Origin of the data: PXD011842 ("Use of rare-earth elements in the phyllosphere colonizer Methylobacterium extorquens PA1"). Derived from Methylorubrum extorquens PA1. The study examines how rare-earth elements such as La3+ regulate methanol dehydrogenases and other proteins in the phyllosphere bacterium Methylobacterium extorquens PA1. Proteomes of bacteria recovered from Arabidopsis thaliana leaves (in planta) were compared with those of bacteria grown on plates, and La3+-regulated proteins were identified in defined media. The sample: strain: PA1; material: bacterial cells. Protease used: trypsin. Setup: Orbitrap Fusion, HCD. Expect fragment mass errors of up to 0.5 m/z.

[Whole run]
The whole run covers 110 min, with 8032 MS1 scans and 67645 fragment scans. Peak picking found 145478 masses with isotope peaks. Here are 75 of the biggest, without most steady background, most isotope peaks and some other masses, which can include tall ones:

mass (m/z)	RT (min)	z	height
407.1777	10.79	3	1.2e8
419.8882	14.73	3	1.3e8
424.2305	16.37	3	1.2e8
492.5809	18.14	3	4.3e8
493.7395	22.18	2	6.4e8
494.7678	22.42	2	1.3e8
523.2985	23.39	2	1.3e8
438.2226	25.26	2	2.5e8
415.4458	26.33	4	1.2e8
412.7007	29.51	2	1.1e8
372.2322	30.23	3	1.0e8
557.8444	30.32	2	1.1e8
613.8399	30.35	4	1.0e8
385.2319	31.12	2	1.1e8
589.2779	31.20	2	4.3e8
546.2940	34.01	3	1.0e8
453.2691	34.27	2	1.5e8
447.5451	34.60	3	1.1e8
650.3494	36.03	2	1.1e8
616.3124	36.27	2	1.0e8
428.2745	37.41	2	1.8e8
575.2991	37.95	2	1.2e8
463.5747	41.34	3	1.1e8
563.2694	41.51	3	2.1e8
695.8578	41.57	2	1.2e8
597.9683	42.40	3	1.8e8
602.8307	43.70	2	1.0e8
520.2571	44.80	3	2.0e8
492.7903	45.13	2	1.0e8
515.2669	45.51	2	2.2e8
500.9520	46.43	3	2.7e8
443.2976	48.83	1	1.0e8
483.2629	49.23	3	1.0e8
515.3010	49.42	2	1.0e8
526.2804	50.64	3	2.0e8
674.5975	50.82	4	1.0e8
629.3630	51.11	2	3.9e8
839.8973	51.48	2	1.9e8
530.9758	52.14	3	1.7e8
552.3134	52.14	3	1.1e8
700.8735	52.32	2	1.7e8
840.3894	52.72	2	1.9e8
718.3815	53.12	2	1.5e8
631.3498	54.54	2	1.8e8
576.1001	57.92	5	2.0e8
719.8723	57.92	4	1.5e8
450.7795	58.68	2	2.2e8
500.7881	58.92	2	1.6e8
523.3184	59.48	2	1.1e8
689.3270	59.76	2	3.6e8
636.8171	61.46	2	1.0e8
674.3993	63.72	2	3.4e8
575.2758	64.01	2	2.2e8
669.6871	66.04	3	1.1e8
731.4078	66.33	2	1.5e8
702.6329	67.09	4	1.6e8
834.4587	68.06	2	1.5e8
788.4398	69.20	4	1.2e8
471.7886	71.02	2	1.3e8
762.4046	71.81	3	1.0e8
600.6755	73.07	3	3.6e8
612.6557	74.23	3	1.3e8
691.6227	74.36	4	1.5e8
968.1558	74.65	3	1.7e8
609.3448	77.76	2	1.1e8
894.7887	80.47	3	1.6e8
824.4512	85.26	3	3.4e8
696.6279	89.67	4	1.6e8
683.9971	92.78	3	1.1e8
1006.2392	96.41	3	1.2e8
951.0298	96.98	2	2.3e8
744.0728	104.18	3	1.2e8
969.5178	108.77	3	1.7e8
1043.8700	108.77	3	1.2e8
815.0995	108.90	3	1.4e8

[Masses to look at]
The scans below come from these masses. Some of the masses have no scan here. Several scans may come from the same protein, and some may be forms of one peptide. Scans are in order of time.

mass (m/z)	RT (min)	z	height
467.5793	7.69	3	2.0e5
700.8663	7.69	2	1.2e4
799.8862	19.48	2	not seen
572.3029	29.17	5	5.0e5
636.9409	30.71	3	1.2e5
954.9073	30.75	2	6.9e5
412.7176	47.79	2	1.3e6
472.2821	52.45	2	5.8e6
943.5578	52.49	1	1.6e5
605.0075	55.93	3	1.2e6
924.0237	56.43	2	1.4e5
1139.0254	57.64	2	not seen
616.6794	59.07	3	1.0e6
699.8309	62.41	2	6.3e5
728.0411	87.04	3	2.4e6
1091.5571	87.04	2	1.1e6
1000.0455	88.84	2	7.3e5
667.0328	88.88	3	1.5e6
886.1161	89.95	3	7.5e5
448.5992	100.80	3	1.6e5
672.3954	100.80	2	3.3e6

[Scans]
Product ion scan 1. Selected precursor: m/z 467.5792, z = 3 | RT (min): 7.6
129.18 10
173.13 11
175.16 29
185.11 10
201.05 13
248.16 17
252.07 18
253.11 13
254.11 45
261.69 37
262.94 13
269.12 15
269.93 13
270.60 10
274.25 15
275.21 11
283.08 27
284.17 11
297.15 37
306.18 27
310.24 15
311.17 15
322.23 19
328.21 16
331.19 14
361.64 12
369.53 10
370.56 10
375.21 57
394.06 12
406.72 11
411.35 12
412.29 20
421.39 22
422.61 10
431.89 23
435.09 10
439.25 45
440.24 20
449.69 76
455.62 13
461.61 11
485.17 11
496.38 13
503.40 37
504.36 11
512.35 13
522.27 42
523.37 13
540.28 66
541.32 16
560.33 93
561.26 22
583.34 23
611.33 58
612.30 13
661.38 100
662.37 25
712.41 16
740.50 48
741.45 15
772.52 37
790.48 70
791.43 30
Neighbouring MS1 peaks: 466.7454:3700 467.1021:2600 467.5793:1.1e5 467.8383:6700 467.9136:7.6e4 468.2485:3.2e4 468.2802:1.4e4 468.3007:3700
Best candidate: RPGQTAETGQTVR
Confidence in the match: confident
From: UDP-N-acetylglucosamine 1-carboxyvinyltransferase (murA, A9W480, Methylorubrum extorquens)
Peak annotations:
129.18 10 none
173.13 11 none
175.16 29 y1
185.11 10 none
201.05 13 none
248.16 17 none
252.07 18 none
253.11 13 none
254.11 45 b2
261.69 37 none
262.94 13 none
269.12 15 none
269.93 13 none
270.60 10 none
274.25 15 y2
275.21 11 none
283.08 27 none
284.17 11 none
297.15 37 b6-H2O^2
306.18 27 b6^2
310.24 15 none
311.17 15 none
322.23 19 none
328.21 16 none
331.19 14 y6^2
361.64 12 none
369.53 10 none
370.56 10 none
375.21 57 y3
394.06 12 none
406.72 11 none
411.35 12 none
412.29 20 none
421.39 22 b8^2
422.61 10 none
431.89 23 none
435.09 10 none
439.25 45 b4
440.24 20 none
449.69 76 b9^2
455.62 13 none
461.61 11 p-H2O^3
485.17 11 none
496.38 13 none
503.40 37 y4
504.36 11 y4 iso1
512.35 13 a5
522.27 42 b5-H2O
523.37 13 b5-H2O iso1
540.28 66 b5
541.32 16 b5 iso1
560.33 93 y5
561.26 22 y5 iso1
583.34 23 none
611.33 58 b6
612.30 13 b6 iso1
661.38 100 y6
662.37 25 y6 iso1
712.41 16 none
740.50 48 b7
741.45 15 b7 iso1
772.52 37 none
790.48 70 y7
791.43 30 y7 iso1

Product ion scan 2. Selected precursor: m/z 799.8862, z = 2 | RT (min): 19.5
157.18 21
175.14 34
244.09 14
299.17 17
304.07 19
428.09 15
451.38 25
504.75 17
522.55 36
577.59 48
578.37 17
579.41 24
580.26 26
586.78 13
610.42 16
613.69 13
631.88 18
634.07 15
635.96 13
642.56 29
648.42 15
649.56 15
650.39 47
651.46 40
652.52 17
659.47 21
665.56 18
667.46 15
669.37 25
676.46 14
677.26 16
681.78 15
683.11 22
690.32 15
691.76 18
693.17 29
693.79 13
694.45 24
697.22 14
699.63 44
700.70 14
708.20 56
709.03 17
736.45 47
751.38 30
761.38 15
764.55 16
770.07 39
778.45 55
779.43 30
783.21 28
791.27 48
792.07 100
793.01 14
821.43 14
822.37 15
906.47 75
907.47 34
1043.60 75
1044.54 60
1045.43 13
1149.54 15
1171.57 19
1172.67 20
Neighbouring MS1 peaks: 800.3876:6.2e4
Best candidate: ALNEQHQQAQFER
Confidence in the match: confident
From: Probable ATP-binding protein YbiT (BK022_03250, A0A1S1PCQ2, Methylorubrum extorquens)
Peak annotations:
157.18 21 a2 or y1-H2O
175.14 34 y1
244.09 14 none
299.17 17 b3
304.07 19 none
428.09 15 none
451.38 25 y3
504.75 17 none
522.55 36 y8^2
577.59 48 none
578.37 17 none
579.41 24 y4
580.26 26 none
586.78 13 none
610.42 16 none
613.69 13 none
631.88 18 none
634.07 15 none
635.96 13 none
642.56 29 none
648.42 15 none
649.56 15 none
650.39 47 y5
651.46 40 none
652.52 17 none
659.47 21 none
665.56 18 none
667.46 15 none
669.37 25 none
676.46 14 b6-NH3
677.26 16 none
681.78 15 none
683.11 22 none
690.32 15 none
691.76 18 none
693.17 29 none
693.79 13 none
694.45 24 none
697.22 14 none
699.63 44 none
700.70 14 none
708.20 56 y11^2
709.03 17 none
736.45 47 none
751.38 30 none
761.38 15 y6-NH3
764.55 16 y12^2
770.07 39 none
778.45 55 y6
779.43 30 y6 iso1
783.21 28 none
791.27 48 p-H2O^2
792.07 100 none
793.01 14 none
821.43 14 b7
822.37 15 none
906.47 75 y7
907.47 34 y7 iso1
1043.60 75 y8
1044.54 60 y8 iso1
1045.43 13 none
1149.54 15 none
1171.57 19 y9
1172.67 20 none

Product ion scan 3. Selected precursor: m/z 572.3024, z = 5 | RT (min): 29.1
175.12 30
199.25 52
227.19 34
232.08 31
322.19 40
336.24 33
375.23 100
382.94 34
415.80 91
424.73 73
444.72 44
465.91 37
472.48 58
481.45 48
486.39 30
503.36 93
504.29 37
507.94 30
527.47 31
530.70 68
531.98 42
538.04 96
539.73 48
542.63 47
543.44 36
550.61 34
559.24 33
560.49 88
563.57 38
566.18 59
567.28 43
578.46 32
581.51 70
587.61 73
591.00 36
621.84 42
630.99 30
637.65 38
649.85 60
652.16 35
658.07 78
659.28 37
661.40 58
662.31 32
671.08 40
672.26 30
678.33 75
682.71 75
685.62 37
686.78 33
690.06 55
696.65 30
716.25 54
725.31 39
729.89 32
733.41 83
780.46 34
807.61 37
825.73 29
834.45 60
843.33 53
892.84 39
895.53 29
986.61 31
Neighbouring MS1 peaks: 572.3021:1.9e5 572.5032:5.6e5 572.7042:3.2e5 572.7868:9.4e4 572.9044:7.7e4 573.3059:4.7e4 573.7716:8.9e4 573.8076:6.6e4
Compared with scan 1, the neutral mass is about 1456.76 Da heavier. Shared peaks include scan 1's y1, y3, y4, y5 and y6.
Best candidate: ILGNHGVDHMVVGKRPGQTAETGQTVR
Confidence in the match: confident
From: UDP-N-acetylglucosamine 1-carboxyvinyltransferase (murA, A9W480, Methylorubrum extorquens)
Peak annotations:
175.12 30 y1
199.25 52 a2
227.19 34 b2
232.08 31 none
322.19 40 none
336.24 33 none
375.23 100 y3
382.94 34 none
415.80 91 none
424.73 73 none
444.72 44 none
465.91 37 none
472.48 58 b9^2
481.45 48 none
486.39 30 y4-NH3
503.36 93 y4
504.29 37 y4 iso1
507.94 30 none
527.47 31 none
530.70 68 none
531.98 42 none
538.04 96 b10^2
539.73 48 none
542.63 47 none
543.44 36 none
550.61 34 none
559.24 33 none
560.49 88 y5
563.57 38 none
566.18 59 none
567.28 43 none
578.46 32 none
581.51 70 none
587.61 73 none
591.00 36 none
621.84 42 none
630.99 30 none
637.65 38 none
649.85 60 none
652.16 35 none
658.07 78 none
659.28 37 none
661.40 58 y6
662.31 32 y6 iso1
671.08 40 none
672.26 30 none
678.33 75 none
682.71 75 none
685.62 37 none
686.78 33 none
690.06 55 none
696.65 30 none
716.25 54 none
725.31 39 none
729.89 32 none
733.41 83 none
780.46 34 none
807.61 37 b15^2
825.73 29 none
834.45 60 none
843.33 53 y16^2
892.84 39 y17^2
895.53 29 b26^3
986.61 31 none

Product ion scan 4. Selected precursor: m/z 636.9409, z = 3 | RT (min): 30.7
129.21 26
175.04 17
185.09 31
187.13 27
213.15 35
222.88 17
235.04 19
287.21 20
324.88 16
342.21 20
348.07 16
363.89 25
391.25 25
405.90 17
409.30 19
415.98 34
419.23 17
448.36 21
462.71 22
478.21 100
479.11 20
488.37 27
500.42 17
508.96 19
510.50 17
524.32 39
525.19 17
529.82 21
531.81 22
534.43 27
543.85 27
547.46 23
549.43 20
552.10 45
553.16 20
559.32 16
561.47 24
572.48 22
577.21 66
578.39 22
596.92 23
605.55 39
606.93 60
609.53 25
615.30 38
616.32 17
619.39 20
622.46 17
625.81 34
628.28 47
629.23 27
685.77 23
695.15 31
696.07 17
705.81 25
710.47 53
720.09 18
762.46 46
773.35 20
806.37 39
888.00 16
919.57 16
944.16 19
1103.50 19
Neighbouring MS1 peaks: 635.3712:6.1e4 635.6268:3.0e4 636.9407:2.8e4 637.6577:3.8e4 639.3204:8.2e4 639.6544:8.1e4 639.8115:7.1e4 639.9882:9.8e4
Best candidate: MMTGQEQPDEGQVSSER
Confidence in the match: confident
From: Probable ATP-binding protein YbiT (BK022_03250, A0A1S1PCQ2, Methylorubrum extorquens)
Peak annotations:
129.21 26 none
175.04 17 y1
185.09 31 none
187.13 27 none
213.15 35 none
222.88 17 none
235.04 19 none
287.21 20 y2-NH3
324.88 16 none
342.21 20 none
348.07 16 none
363.89 25 none
391.25 25 y3
405.90 17 none
409.30 19 none
415.98 34 none
419.23 17 none
448.36 21 none
462.71 22 none
478.21 100 y4
479.11 20 y4 iso1
488.37 27 none
500.42 17 none
508.96 19 none
510.50 17 none
524.32 39 none
525.19 17 none
529.82 21 none
531.81 22 none
534.43 27 none
543.85 27 none
547.46 23 none
549.43 20 b5
552.10 45 y10^2
553.16 20 none
559.32 16 y5-H2O
561.47 24 none
572.48 22 none
577.21 66 y5
578.39 22 y5 iso1
596.92 23 none
605.55 39 none
606.93 60 none
609.53 25 none
615.30 38 none
616.32 17 none
619.39 20 none
622.46 17 none
625.81 34 none
628.28 47 none
629.23 27 none
685.77 23 none
695.15 31 none
696.07 17 none
705.81 25 none
710.47 53 none
720.09 18 none
762.46 46 y7
773.35 20 y14^2
806.37 39 b7
888.00 16 none
919.57 16 none
944.16 19 none
1103.50 19 y10

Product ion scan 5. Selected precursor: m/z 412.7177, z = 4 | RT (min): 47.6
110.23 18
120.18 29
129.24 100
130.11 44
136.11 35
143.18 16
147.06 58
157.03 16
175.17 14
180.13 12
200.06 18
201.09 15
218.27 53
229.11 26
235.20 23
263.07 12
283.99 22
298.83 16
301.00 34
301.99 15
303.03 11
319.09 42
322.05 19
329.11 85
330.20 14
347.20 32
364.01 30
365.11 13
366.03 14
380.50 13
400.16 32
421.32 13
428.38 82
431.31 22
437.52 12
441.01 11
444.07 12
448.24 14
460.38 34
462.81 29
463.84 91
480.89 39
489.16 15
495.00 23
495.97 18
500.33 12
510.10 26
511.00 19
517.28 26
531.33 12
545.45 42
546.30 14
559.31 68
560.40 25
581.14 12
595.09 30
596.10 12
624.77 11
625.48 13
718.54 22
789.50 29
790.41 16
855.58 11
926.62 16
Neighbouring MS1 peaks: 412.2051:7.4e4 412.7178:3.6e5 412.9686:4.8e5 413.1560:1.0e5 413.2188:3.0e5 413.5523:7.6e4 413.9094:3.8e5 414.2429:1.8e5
Best candidate: VYHLDRGFEALEAK
Confidence in the match: confident
From: UDP-N-acetylglucosamine 1-carboxyvinyltransferase (murA, A9W480, Methylorubrum extorquens)
Peak annotations:
110.23 18 none
120.18 29 imm F
129.24 100 y1-H2O
130.11 44 none
136.11 35 imm Y
143.18 16 none
147.06 58 y1
157.03 16 none
175.17 14 none
180.13 12 none
200.06 18 none
201.09 15 none
218.27 53 y2
229.11 26 none
235.20 23 a2
263.07 12 b2
283.99 22 none
298.83 16 none
301.00 34 none
301.99 15 none
303.03 11 none
319.09 42 none
322.05 19 none
329.11 85 none
330.20 14 none
347.20 32 y3
364.01 30 none
365.11 13 none
366.03 14 none
380.50 13 none
400.16 32 b3
421.32 13 b7^2
428.38 82 none
431.31 22 none
437.52 12 none
441.01 11 none
444.07 12 none
448.24 14 none
460.38 34 y4
462.81 29 y12^3
463.84 91 none
480.89 39 none
489.16 15 none
495.00 23 b8^2
495.97 18 none
500.33 12 none
510.10 26 none
511.00 19 none
517.28 26 none
531.33 12 y5
545.45 42 none
546.30 14 none
559.31 68 b9^2
560.40 25 none
581.14 12 none
595.09 30 b10^2
596.10 12 none
624.77 11 y11^2
625.48 13 none
718.54 22 none
789.50 29 none
790.41 16 none
855.58 11 none
926.62 16 none

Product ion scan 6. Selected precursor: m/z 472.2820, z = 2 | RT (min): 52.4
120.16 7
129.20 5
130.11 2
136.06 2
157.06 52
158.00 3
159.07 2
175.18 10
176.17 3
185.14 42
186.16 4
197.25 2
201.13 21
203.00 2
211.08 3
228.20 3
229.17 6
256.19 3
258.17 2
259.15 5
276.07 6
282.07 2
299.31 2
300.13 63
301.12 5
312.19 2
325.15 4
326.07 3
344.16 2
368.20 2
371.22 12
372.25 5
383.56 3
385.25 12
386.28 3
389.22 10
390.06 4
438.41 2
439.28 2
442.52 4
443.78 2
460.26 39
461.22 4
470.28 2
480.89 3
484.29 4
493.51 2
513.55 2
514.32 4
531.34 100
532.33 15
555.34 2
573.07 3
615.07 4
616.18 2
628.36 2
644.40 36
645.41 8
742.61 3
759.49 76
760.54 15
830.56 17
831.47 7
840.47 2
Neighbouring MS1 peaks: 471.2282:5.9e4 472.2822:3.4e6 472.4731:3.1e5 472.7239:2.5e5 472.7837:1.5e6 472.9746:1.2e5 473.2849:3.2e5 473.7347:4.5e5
Best candidate: LADIAALTR
Confidence in the match: confident
From: UDP-N-acetylglucosamine 1-carboxyvinyltransferase (murA, A9W480, Methylorubrum extorquens)
Peak annotations:
120.16 7 none
129.20 5 none
130.11 2 none
136.06 2 none
157.06 52 a2
158.00 3 none
159.07 2 none
175.18 10 y1
176.17 3 none
185.14 42 b2
186.16 4 none
197.25 2 none
201.13 21 none
203.00 2 none
211.08 3 none
228.20 3 none
229.17 6 none
256.19 3 none
258.17 2 none
259.15 5 y2-NH3
276.07 6 y2
282.07 2 none
299.31 2 none
300.13 63 b3
301.12 5 none
312.19 2 none
325.15 4 none
326.07 3 none
344.16 2 none
368.20 2 none
371.22 12 y3-H2O or y7-H2O^2
372.25 5 none
383.56 3 none
385.25 12 a4
386.28 3 none
389.22 10 y3
390.06 4 none
438.41 2 none
439.28 2 none
442.52 4 none
443.78 2 none
460.26 39 y4
461.22 4 y4 iso1
470.28 2 none
480.89 3 none
484.29 4 b5
493.51 2 none
513.55 2 none
514.32 4 y5-NH3
531.34 100 y5
532.33 15 y5 iso1
555.34 2 b6
573.07 3 none
615.07 4 none
616.18 2 none
628.36 2 none
644.40 36 y6
645.41 8 y6 iso1
742.61 3 none
759.49 76 y7
760.54 15 y7 iso1
830.56 17 y8
831.47 7 y8 iso1
840.47 2 none

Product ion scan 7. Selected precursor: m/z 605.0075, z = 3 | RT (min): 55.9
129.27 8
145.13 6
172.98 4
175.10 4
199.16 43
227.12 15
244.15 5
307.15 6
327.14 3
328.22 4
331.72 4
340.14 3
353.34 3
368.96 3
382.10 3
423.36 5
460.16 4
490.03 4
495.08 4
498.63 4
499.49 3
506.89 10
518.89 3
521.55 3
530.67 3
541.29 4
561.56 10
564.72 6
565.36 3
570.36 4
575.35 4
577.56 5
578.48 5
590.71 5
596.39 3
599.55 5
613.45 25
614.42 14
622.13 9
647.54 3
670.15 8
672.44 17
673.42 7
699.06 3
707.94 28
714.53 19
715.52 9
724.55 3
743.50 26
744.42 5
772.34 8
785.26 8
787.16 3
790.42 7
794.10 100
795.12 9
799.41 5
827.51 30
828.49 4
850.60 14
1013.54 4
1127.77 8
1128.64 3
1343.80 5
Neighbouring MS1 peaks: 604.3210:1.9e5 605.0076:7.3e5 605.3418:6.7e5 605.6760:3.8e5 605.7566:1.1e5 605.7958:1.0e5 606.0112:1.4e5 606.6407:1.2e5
Best candidate: LLTAATDDGKLTPEIVR
Confidence in the match: confident
From: L-threonine aldolase (BK022_10745, A0A1S1P9M7, Methylorubrum extorquens)
Peak annotations:
129.27 8 none
145.13 6 none
172.98 4 none
175.10 4 y1
199.16 43 a2
227.12 15 b2
244.15 5 none
307.15 6 none
327.14 3 none
328.22 4 b3
331.72 4 none
340.14 3 none
353.34 3 none
368.96 3 none
382.10 3 none
423.36 5 none
460.16 4 none
490.03 4 none
495.08 4 none
498.63 4 none
499.49 3 none
506.89 10 y9^2
518.89 3 none
521.55 3 none
530.67 3 none
541.29 4 none
561.56 10 y16-H2O^3
564.72 6 none
565.36 3 none
570.36 4 none
575.35 4 none
577.56 5 none
578.48 5 none
590.71 5 none
596.39 3 y5-NH3
599.55 5 none
613.45 25 y5
614.42 14 none
622.13 9 y11^2
647.54 3 none
670.15 8 none
672.44 17 y12^2
673.42 7 none
699.06 3 none
707.94 28 y13^2
714.53 19 y6
715.52 9 y6 iso1
724.55 3 none
743.50 26 y14^2
744.42 5 none
772.34 8 none
785.26 8 none
787.16 3 none
790.42 7 none
794.10 100 y15^2
795.12 9 none
799.41 5 none
827.51 30 y7
828.49 4 y7 iso1
850.60 14 y16^2
1013.54 4 none
1127.77 8 y10
1128.64 3 y10 iso1
1343.80 5 y12

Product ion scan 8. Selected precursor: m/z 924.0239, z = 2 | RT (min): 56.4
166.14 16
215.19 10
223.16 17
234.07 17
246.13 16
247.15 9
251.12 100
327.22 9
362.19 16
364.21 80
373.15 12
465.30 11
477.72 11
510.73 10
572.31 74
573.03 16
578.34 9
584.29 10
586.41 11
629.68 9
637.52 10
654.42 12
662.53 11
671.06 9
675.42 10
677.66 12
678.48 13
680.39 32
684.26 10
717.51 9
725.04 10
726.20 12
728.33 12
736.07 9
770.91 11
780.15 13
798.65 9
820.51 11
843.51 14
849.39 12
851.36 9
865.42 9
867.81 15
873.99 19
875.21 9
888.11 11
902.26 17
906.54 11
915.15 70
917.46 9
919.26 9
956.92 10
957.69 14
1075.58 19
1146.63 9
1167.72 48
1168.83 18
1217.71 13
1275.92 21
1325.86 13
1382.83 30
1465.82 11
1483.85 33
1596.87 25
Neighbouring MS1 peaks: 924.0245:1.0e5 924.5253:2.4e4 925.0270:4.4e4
Best candidate: IHITGGTPLNGTIPISGAK
Confidence in the match: confident
From: UDP-N-acetylglucosamine 1-carboxyvinyltransferase (murA, A9W480, Methylorubrum extorquens)
Peak annotations:
166.14 16 none
215.19 10 none
223.16 17 a2
234.07 17 none
246.13 16 none
247.15 9 none
251.12 100 b2
327.22 9 none
362.19 16 y4
364.21 80 b3
373.15 12 none
465.30 11 b4
477.72 11 none
510.73 10 none
572.31 74 y6
573.03 16 none
578.34 9 none
584.29 10 y12^2
586.41 11 none
629.68 9 none
637.52 10 none
654.42 12 none
662.53 11 none
671.06 9 none
675.42 10 none
677.66 12 none
678.48 13 none
680.39 32 b7
684.26 10 none
717.51 9 none
725.04 10 none
726.20 12 none
728.33 12 none
736.07 9 none
770.91 11 none
780.15 13 none
798.65 9 none
820.51 11 none
843.51 14 y9
849.39 12 none
851.36 9 none
865.42 9 none
867.81 15 none
873.99 19 none
875.21 9 none
888.11 11 none
902.26 17 none
906.54 11 none
915.15 70 p-H2O^2
917.46 9 none
919.26 9 none
956.92 10 none
957.69 14 y10
1075.58 19 none
1146.63 9 none
1167.72 48 y12
1168.83 18 y12 iso1
1217.71 13 none
1275.92 21 none
1325.86 13 y14
1382.83 30 y15
1465.82 11 y16-H2O
1483.85 33 y16
1596.87 25 y17

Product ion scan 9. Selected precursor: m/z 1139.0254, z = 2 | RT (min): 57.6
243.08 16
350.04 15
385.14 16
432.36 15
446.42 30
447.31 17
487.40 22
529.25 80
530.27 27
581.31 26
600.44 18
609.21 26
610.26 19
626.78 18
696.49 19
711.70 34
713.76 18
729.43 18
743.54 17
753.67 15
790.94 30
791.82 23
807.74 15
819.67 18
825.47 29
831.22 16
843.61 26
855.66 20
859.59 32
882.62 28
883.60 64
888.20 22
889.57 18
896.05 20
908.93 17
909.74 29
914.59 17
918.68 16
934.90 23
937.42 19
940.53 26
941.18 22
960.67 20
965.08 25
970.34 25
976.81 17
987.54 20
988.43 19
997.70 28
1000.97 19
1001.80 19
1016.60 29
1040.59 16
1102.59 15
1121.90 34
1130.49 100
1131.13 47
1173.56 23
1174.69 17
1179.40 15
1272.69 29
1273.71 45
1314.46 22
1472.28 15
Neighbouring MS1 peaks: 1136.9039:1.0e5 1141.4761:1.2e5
Best candidate: QYGGGYSEYVASTGQEAPGLRS
Confidence in the match: probable
From: Probable ATP-binding protein YbiT (BK022_03250, A0A1S1PCQ2, Methylorubrum extorquens)
Peak annotations:
243.08 16 none
350.04 15 none
385.14 16 none
432.36 15 y4
446.42 30 none
447.31 17 none
487.40 22 none
529.25 80 y5
530.27 27 y5 iso1
581.31 26 none
600.44 18 y6
609.21 26 b6-NH3
610.26 19 none
626.78 18 none
696.49 19 none
711.70 34 none
713.76 18 none
729.43 18 y7
743.54 17 none
753.67 15 none
790.94 30 none
791.82 23 none
807.74 15 none
819.67 18 none
825.47 29 b8-NH3
831.22 16 none
843.61 26 none
855.66 20 none
859.59 32 none
882.62 28 none
883.60 64 none
888.20 22 none
889.57 18 none
896.05 20 none
908.93 17 none
909.74 29 none
914.59 17 y9
918.68 16 none
934.90 23 none
937.42 19 none
940.53 26 none
941.18 22 none
960.67 20 none
965.08 25 y19^2
970.34 25 none
976.81 17 none
987.54 20 none
988.43 19 none
997.70 28 none
1000.97 19 none
1001.80 19 none
1016.60 29 none
1040.59 16 none
1102.59 15 y11
1121.90 34 none
1130.49 100 p-H2O^2
1131.13 47 none
1173.56 23 y12
1174.69 17 y12 iso1
1179.40 15 none
1272.69 29 y13
1273.71 45 none
1314.46 22 none
1472.28 15 none

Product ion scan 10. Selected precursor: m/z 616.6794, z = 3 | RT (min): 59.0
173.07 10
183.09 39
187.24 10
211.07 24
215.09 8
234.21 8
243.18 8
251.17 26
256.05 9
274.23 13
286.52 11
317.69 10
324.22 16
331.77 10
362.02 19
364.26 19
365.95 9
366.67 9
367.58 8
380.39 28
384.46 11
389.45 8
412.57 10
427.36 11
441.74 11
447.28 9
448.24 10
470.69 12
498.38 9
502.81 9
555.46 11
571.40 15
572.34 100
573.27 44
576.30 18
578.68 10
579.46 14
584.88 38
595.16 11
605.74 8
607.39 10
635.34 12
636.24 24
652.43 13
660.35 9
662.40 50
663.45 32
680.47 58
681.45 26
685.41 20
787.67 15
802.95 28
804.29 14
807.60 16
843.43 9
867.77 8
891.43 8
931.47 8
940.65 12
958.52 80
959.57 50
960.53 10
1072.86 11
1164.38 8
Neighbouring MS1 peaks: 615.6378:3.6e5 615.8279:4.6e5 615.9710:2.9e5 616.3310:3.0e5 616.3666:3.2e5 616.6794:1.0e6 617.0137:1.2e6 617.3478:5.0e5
Relative to scan 8, the neutral mass is about 0.98 Da heavier. The peaks in common include that scan's b2, b3, b7, y6 and y9.
Best candidate: IHITGGTPLN(+0.98)GTIPISGAK
Confidence in the match: probable
From: UDP-N-acetylglucosamine 1-carboxyvinyltransferase (murA, A9W480, Methylorubrum extorquens)
Peak annotations:
173.07 10 none
183.09 39 b3^2
187.24 10 none
211.07 24 none
215.09 8 none
234.21 8 b2-NH3
243.18 8 none
251.17 26 b2
256.05 9 none
274.23 13 none
286.52 11 none
317.69 10 none
324.22 16 none
331.77 10 none
362.02 19 none
364.26 19 b3
365.95 9 none
366.67 9 none
367.58 8 none
380.39 28 none
384.46 11 none
389.45 8 b8^2
412.57 10 none
427.36 11 none
441.74 11 none
447.28 9 b4-H2O
448.24 10 none
470.69 12 none
498.38 9 none
502.81 9 none
555.46 11 none
571.40 15 none
572.34 100 y6
573.27 44 y6 iso1
576.30 18 none
578.68 10 none
579.46 14 none
584.88 38 y12^2
595.16 11 none
605.74 8 none
607.39 10 none
635.34 12 y13^2
636.24 24 none
652.43 13 a7
660.35 9 none
662.40 50 b7-H2O
663.45 32 none
680.47 58 b7
681.45 26 b7 iso1
685.41 20 y7
787.67 15 b16^2
802.95 28 none
804.29 14 none
807.60 16 none
843.43 9 y9
867.77 8 none
891.43 8 none
931.47 8 none
940.65 12 none
958.52 80 y10
959.57 50 y10 iso1
960.53 10 none
1072.86 11 none
1164.38 8 none

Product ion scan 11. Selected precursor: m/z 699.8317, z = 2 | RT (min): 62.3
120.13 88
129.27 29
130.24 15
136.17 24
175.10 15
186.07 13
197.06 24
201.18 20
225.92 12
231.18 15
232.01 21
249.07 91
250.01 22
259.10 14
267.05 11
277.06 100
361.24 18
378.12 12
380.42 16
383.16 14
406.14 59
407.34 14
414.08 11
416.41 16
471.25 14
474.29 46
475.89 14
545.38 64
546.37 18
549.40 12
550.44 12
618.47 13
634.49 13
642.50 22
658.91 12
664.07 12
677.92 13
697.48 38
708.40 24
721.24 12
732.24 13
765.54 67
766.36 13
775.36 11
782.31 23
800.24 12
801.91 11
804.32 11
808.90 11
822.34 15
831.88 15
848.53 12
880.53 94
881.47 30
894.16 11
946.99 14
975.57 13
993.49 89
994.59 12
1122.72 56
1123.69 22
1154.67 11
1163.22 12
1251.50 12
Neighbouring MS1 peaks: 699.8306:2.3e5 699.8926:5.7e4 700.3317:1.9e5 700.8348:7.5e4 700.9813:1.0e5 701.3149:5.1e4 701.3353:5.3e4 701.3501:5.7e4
Best candidate: FEELDGYALEGR
Confidence in the match: confident
From: Probable ATP-binding protein YbiT (BK022_03250, A0A1S1PCQ2, Methylorubrum extorquens)
Peak annotations:
120.13 88 none
129.27 29 none
130.24 15 none
136.17 24 imm Y
175.10 15 y1
186.07 13 none
197.06 24 none
201.18 20 none
225.92 12 none
231.18 15 none
232.01 21 none
249.07 91 a2
250.01 22 none
259.10 14 b2-H2O
267.05 11 none
277.06 100 b2
361.24 18 y3
378.12 12 a3
380.42 16 none
383.16 14 none
406.14 59 b3
407.34 14 none
414.08 11 none
416.41 16 none
471.25 14 none
474.29 46 y4
475.89 14 none
545.38 64 y5
546.37 18 y5 iso1
549.40 12 none
550.44 12 none
618.47 13 none
634.49 13 none
642.50 22 none
658.91 12 none
664.07 12 none
677.92 13 none
697.48 38 none
708.40 24 y6
721.24 12 none
732.24 13 none
765.54 67 y7
766.36 13 y7 iso1
775.36 11 none
782.31 23 none
800.24 12 none
801.91 11 none
804.32 11 none
808.90 11 none
822.34 15 none
831.88 15 none
848.53 12 none
880.53 94 y8
881.47 30 y8 iso1
894.16 11 none
946.99 14 none
975.57 13 y9-H2O
993.49 89 y9
994.59 12 y9 iso1
1122.72 56 y10
1123.69 22 y10 iso1
1154.67 11 none
1163.22 12 none
1251.50 12 y11

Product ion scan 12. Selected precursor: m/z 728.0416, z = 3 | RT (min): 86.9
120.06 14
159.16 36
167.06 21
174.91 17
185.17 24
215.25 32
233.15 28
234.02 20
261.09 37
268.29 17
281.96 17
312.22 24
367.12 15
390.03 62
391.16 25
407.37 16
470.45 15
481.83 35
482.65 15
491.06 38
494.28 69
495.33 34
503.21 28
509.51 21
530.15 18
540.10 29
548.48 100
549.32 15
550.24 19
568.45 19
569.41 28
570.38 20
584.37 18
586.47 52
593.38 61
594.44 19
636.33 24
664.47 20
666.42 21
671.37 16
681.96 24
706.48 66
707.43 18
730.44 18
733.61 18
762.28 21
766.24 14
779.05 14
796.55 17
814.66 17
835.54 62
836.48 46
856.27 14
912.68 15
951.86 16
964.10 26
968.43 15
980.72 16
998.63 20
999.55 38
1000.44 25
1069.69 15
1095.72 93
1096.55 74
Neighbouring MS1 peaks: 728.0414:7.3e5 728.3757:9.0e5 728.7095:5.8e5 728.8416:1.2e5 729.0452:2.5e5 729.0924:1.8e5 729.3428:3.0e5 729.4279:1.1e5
Best candidate: LTASNVIDTTAPYELVSTMR
Confidence in the match: confident
From: UDP-N-acetylglucosamine 1-carboxyvinyltransferase (murA, A9W480, Methylorubrum extorquens)
Peak annotations:
120.06 14 none
159.16 36 none
167.06 21 none
174.91 17 none
185.17 24 none
215.25 32 b2
233.15 28 none
234.02 20 none
261.09 37 none
268.29 17 b3-H2O
281.96 17 none
312.22 24 none
367.12 15 none
390.03 62 none
391.16 25 none
407.37 16 y3
470.45 15 none
481.83 35 none
482.65 15 none
491.06 38 none
494.28 69 y4
495.33 34 none
503.21 28 none
509.51 21 none
530.15 18 none
540.10 29 none
548.48 100 y9^2
549.32 15 none
550.24 19 none
568.45 19 b6-H2O
569.41 28 b6-NH3
570.38 20 none
584.37 18 none
586.47 52 b6
593.38 61 y5
594.44 19 y5 iso1
636.33 24 none
664.47 20 none
666.42 21 none
671.37 16 none
681.96 24 none
706.48 66 y6
707.43 18 y6 iso1
730.44 18 none
733.61 18 y13-H2O^2
762.28 21 none
766.24 14 none
779.05 14 none
796.55 17 b8-H2O
814.66 17 b8
835.54 62 y7
836.48 46 none
856.27 14 none
912.68 15 none
951.86 16 none
964.10 26 none
968.43 15 none
980.72 16 none
998.63 20 y8
999.55 38 none
1000.44 25 none
1069.69 15 none
1095.72 93 y9
1096.55 74 y9 iso1

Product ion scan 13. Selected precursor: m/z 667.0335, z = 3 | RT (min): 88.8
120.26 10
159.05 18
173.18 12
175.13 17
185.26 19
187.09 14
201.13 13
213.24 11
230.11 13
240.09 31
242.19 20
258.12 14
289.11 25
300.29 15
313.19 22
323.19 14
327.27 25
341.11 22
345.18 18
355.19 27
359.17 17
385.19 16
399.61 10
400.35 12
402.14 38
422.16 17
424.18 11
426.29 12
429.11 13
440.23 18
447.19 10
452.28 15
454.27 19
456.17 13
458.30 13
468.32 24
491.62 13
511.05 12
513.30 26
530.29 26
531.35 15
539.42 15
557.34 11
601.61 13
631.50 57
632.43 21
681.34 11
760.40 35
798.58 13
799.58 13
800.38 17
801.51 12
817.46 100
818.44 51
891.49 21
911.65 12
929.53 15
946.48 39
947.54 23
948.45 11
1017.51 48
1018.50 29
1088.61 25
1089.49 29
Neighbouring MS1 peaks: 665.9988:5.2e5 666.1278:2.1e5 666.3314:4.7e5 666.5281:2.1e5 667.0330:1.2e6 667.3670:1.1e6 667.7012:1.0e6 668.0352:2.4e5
Best candidate: ASVSLVIGALAAEGETQINR
Confidence in the match: confident
From: UDP-N-acetylglucosamine 1-carboxyvinyltransferase (murA, A9W480, Methylorubrum extorquens)
Peak annotations:
120.26 10 none
159.05 18 b2
173.18 12 none
175.13 17 y1
185.26 19 none
187.09 14 none
201.13 13 none
213.24 11 none
230.11 13 none
240.09 31 b3-H2O
242.19 20 none
258.12 14 b3
289.11 25 y2
300.29 15 none
313.19 22 none
323.19 14 none
327.27 25 none
341.11 22 none
345.18 18 b4
355.19 27 none
359.17 17 none
385.19 16 y3-NH3
399.61 10 none
400.35 12 none
402.14 38 y3
422.16 17 none
424.18 11 none
426.29 12 none
429.11 13 none
440.23 18 b5-H2O
447.19 10 none
452.28 15 none
454.27 19 none
456.17 13 none
458.30 13 b5
468.32 24 none
491.62 13 none
511.05 12 none
513.30 26 y4-NH3
530.29 26 y4
531.35 15 none
539.42 15 none
557.34 11 b6
601.61 13 y11^2
631.50 57 y5
632.43 21 y5 iso1
681.34 11 none
760.40 35 y6
798.58 13 b9
799.58 13 b17^2
800.38 17 y7-NH3
801.51 12 none
817.46 100 y7
818.44 51 y7 iso1
891.49 21 none
911.65 12 b10
929.53 15 none
946.48 39 y8
947.54 23 y8 iso1
948.45 11 none
1017.51 48 y9
1018.50 29 y9 iso1
1088.61 25 y10
1089.49 29 none

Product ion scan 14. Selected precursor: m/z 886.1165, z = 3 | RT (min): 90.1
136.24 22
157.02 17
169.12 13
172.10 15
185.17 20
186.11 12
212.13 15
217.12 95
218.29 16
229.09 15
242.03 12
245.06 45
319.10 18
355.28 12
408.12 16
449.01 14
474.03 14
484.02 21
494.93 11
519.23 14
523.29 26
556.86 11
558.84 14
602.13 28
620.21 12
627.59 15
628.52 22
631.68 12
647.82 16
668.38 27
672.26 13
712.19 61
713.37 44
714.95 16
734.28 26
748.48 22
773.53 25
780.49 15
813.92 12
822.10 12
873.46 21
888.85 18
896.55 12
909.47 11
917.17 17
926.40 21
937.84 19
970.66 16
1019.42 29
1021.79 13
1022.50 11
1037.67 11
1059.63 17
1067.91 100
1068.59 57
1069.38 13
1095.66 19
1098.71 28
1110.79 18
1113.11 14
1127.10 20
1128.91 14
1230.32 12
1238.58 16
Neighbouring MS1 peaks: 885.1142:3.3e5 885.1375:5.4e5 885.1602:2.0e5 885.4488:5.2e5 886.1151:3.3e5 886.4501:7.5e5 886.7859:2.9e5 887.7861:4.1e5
Best candidate: MLYDPPNFLVLDEPTNHLDIATK
Confidence in the match: probable
From: Probable ATP-binding protein YbiT (BK022_03250, A0A1S1PCQ2, Methylorubrum extorquens)
Peak annotations:
136.24 22 none
157.02 17 none
169.12 13 none
172.10 15 none
185.17 20 none
186.11 12 none
212.13 15 none
217.12 95 a2
218.29 16 none
229.09 15 none
242.03 12 none
245.06 45 b2
319.10 18 y3
355.28 12 none
408.12 16 b3
449.01 14 none
474.03 14 none
484.02 21 none
494.93 11 none
519.23 14 none
523.29 26 b4
556.86 11 none
558.84 14 none
602.13 28 b5-H2O
620.21 12 b5
627.59 15 none
628.52 22 none
631.68 12 none
647.82 16 none
668.38 27 none
672.26 13 none
712.19 61 y19^3
713.37 44 none
714.95 16 none
734.28 26 y13^2
748.48 22 none
773.53 25 none
780.49 15 none
813.92 12 b14-H2O^2
822.10 12 none
873.46 21 b15^2
888.85 18 none
896.55 12 none
909.47 11 none
917.17 17 none
926.40 21 none
937.84 19 none
970.66 16 y17^2
1019.42 29 y18^2
1021.79 13 none
1022.50 11 none
1037.67 11 none
1059.63 17 none
1067.91 100 y19^2
1068.59 57 none
1069.38 13 none
1095.66 19 none
1098.71 28 none
1110.79 18 none
1113.11 14 b19^2
1127.10 20 none
1128.91 14 none
1230.32 12 none
1238.58 16 y11

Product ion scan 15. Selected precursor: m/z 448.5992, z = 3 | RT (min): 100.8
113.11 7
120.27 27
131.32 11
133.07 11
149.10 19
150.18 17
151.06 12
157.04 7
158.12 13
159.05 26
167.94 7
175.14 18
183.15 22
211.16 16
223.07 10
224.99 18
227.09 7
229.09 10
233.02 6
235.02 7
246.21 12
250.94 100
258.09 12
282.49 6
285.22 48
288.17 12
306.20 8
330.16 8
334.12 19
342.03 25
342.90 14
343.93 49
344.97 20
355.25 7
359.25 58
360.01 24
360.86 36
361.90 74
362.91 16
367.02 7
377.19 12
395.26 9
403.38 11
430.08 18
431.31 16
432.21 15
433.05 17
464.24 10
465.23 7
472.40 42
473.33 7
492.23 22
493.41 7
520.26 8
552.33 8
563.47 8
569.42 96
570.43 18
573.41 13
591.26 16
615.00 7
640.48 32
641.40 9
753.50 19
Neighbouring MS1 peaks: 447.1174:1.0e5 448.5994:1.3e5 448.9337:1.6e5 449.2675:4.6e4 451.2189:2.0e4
Best candidate: ASFWVIAPLLAR
Confidence in the match: confident
From: UDP-N-acetylglucosamine 1-carboxyvinyltransferase (murA, A9W480, Methylorubrum extorquens)
Peak annotations:
113.11 7 none
120.27 27 none
131.32 11 none
133.07 11 none
149.10 19 none
150.18 17 none
151.06 12 none
157.04 7 y1-H2O
158.12 13 y1-NH3
159.05 26 none
167.94 7 none
175.14 18 y1
183.15 22 none
211.16 16 none
223.07 10 none
224.99 18 none
227.09 7 none
229.09 10 none
233.02 6 none
235.02 7 none
246.21 12 y2
250.94 100 none
258.09 12 none
282.49 6 none
285.22 48 y5^2
288.17 12 b3-H2O
306.20 8 b3
330.16 8 none
334.12 19 none
342.03 25 none
342.90 14 none
343.93 49 b6-H2O^2
344.97 20 none
355.25 7 none
359.25 58 y3
360.01 24 none
360.86 36 none
361.90 74 none
362.91 16 none
367.02 7 none
377.19 12 y7^2
395.26 9 none
403.38 11 none
430.08 18 none
431.31 16 none
432.21 15 none
433.05 17 none
464.24 10 a4
465.23 7 none
472.40 42 y4
473.33 7 y4 iso1
492.23 22 b4
493.41 7 none
520.26 8 none
552.33 8 y5-NH3
563.47 8 none
569.42 96 y5
570.43 18 y5 iso1
573.41 13 none
591.26 16 b5
615.00 7 none
640.48 32 y6
641.40 9 y6 iso1
753.50 19 y7

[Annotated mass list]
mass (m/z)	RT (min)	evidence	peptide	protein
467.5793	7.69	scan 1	RPGQTAETGQTVR	murA
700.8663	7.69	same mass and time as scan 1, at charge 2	RPGQTAETGQTVR	murA
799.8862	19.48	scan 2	ALNEQHQQAQFER	Probable ATP-binding protein YbiT (A0A1S1PCQ2)
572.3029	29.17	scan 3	ILGNHGVDHMVVGKRPGQTAETGQTVR	murA
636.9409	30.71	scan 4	MMTGQEQPDEGQVSSER	Probable ATP-binding protein YbiT (A0A1S1PCQ2)
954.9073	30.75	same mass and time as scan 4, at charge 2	MMTGQEQPDEGQVSSER	Probable ATP-binding protein YbiT (A0A1S1PCQ2)
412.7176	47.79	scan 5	VYHLDRGFEALEAK	murA
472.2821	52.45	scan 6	LADIAALTR	murA
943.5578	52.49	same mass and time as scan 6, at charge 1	LADIAALTR	murA
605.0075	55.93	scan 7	LLTAATDDGKLTPEIVR	L-threonine aldolase (A0A1S1P9M7)
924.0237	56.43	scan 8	IHITGGTPLNGTIPISGAK	murA
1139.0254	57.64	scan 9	QYGGGYSEYVASTGQEAPGLRS	Probable ATP-binding protein YbiT (A0A1S1PCQ2)
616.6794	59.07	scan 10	IHITGGTPLN(+0.98)GTIPISGAK	murA
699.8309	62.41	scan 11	FEELDGYALEGR	Probable ATP-binding protein YbiT (A0A1S1PCQ2)
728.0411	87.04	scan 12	LTASNVIDTTAPYELVSTMR	murA
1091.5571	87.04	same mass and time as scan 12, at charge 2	LTASNVIDTTAPYELVSTMR	murA
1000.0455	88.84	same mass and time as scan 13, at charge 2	ASVSLVIGALAAEGETQINR	murA
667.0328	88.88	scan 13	ASVSLVIGALAAEGETQINR	murA
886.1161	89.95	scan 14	MLYDPPNFLVLDEPTNHLDIATK	Probable ATP-binding protein YbiT (A0A1S1PCQ2)
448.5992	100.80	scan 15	ASFWVIAPLLAR	murA
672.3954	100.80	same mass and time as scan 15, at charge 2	ASFWVIAPLLAR	murA

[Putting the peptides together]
- Scans 1, 3, 5, 6, 8, 10, 12, 13 and 15: 8 peptides of UDP-N-acetylglucosamine 1-carboxyvinyltransferase (murA, A9W480, Methylorubrum extorquens). These scans cover residues 4-22, 47-114 and 383-416 of its 429 residues.
- Scans 2, 4, 9, 11 and 14: 5 peptides of Probable ATP-binding protein YbiT (BK022_03250, A0A1S1PCQ2, Methylorubrum extorquens). These scans cover residues 46-62, 129-140, 251-263, 456-478 and 519-540 of its 540 residues.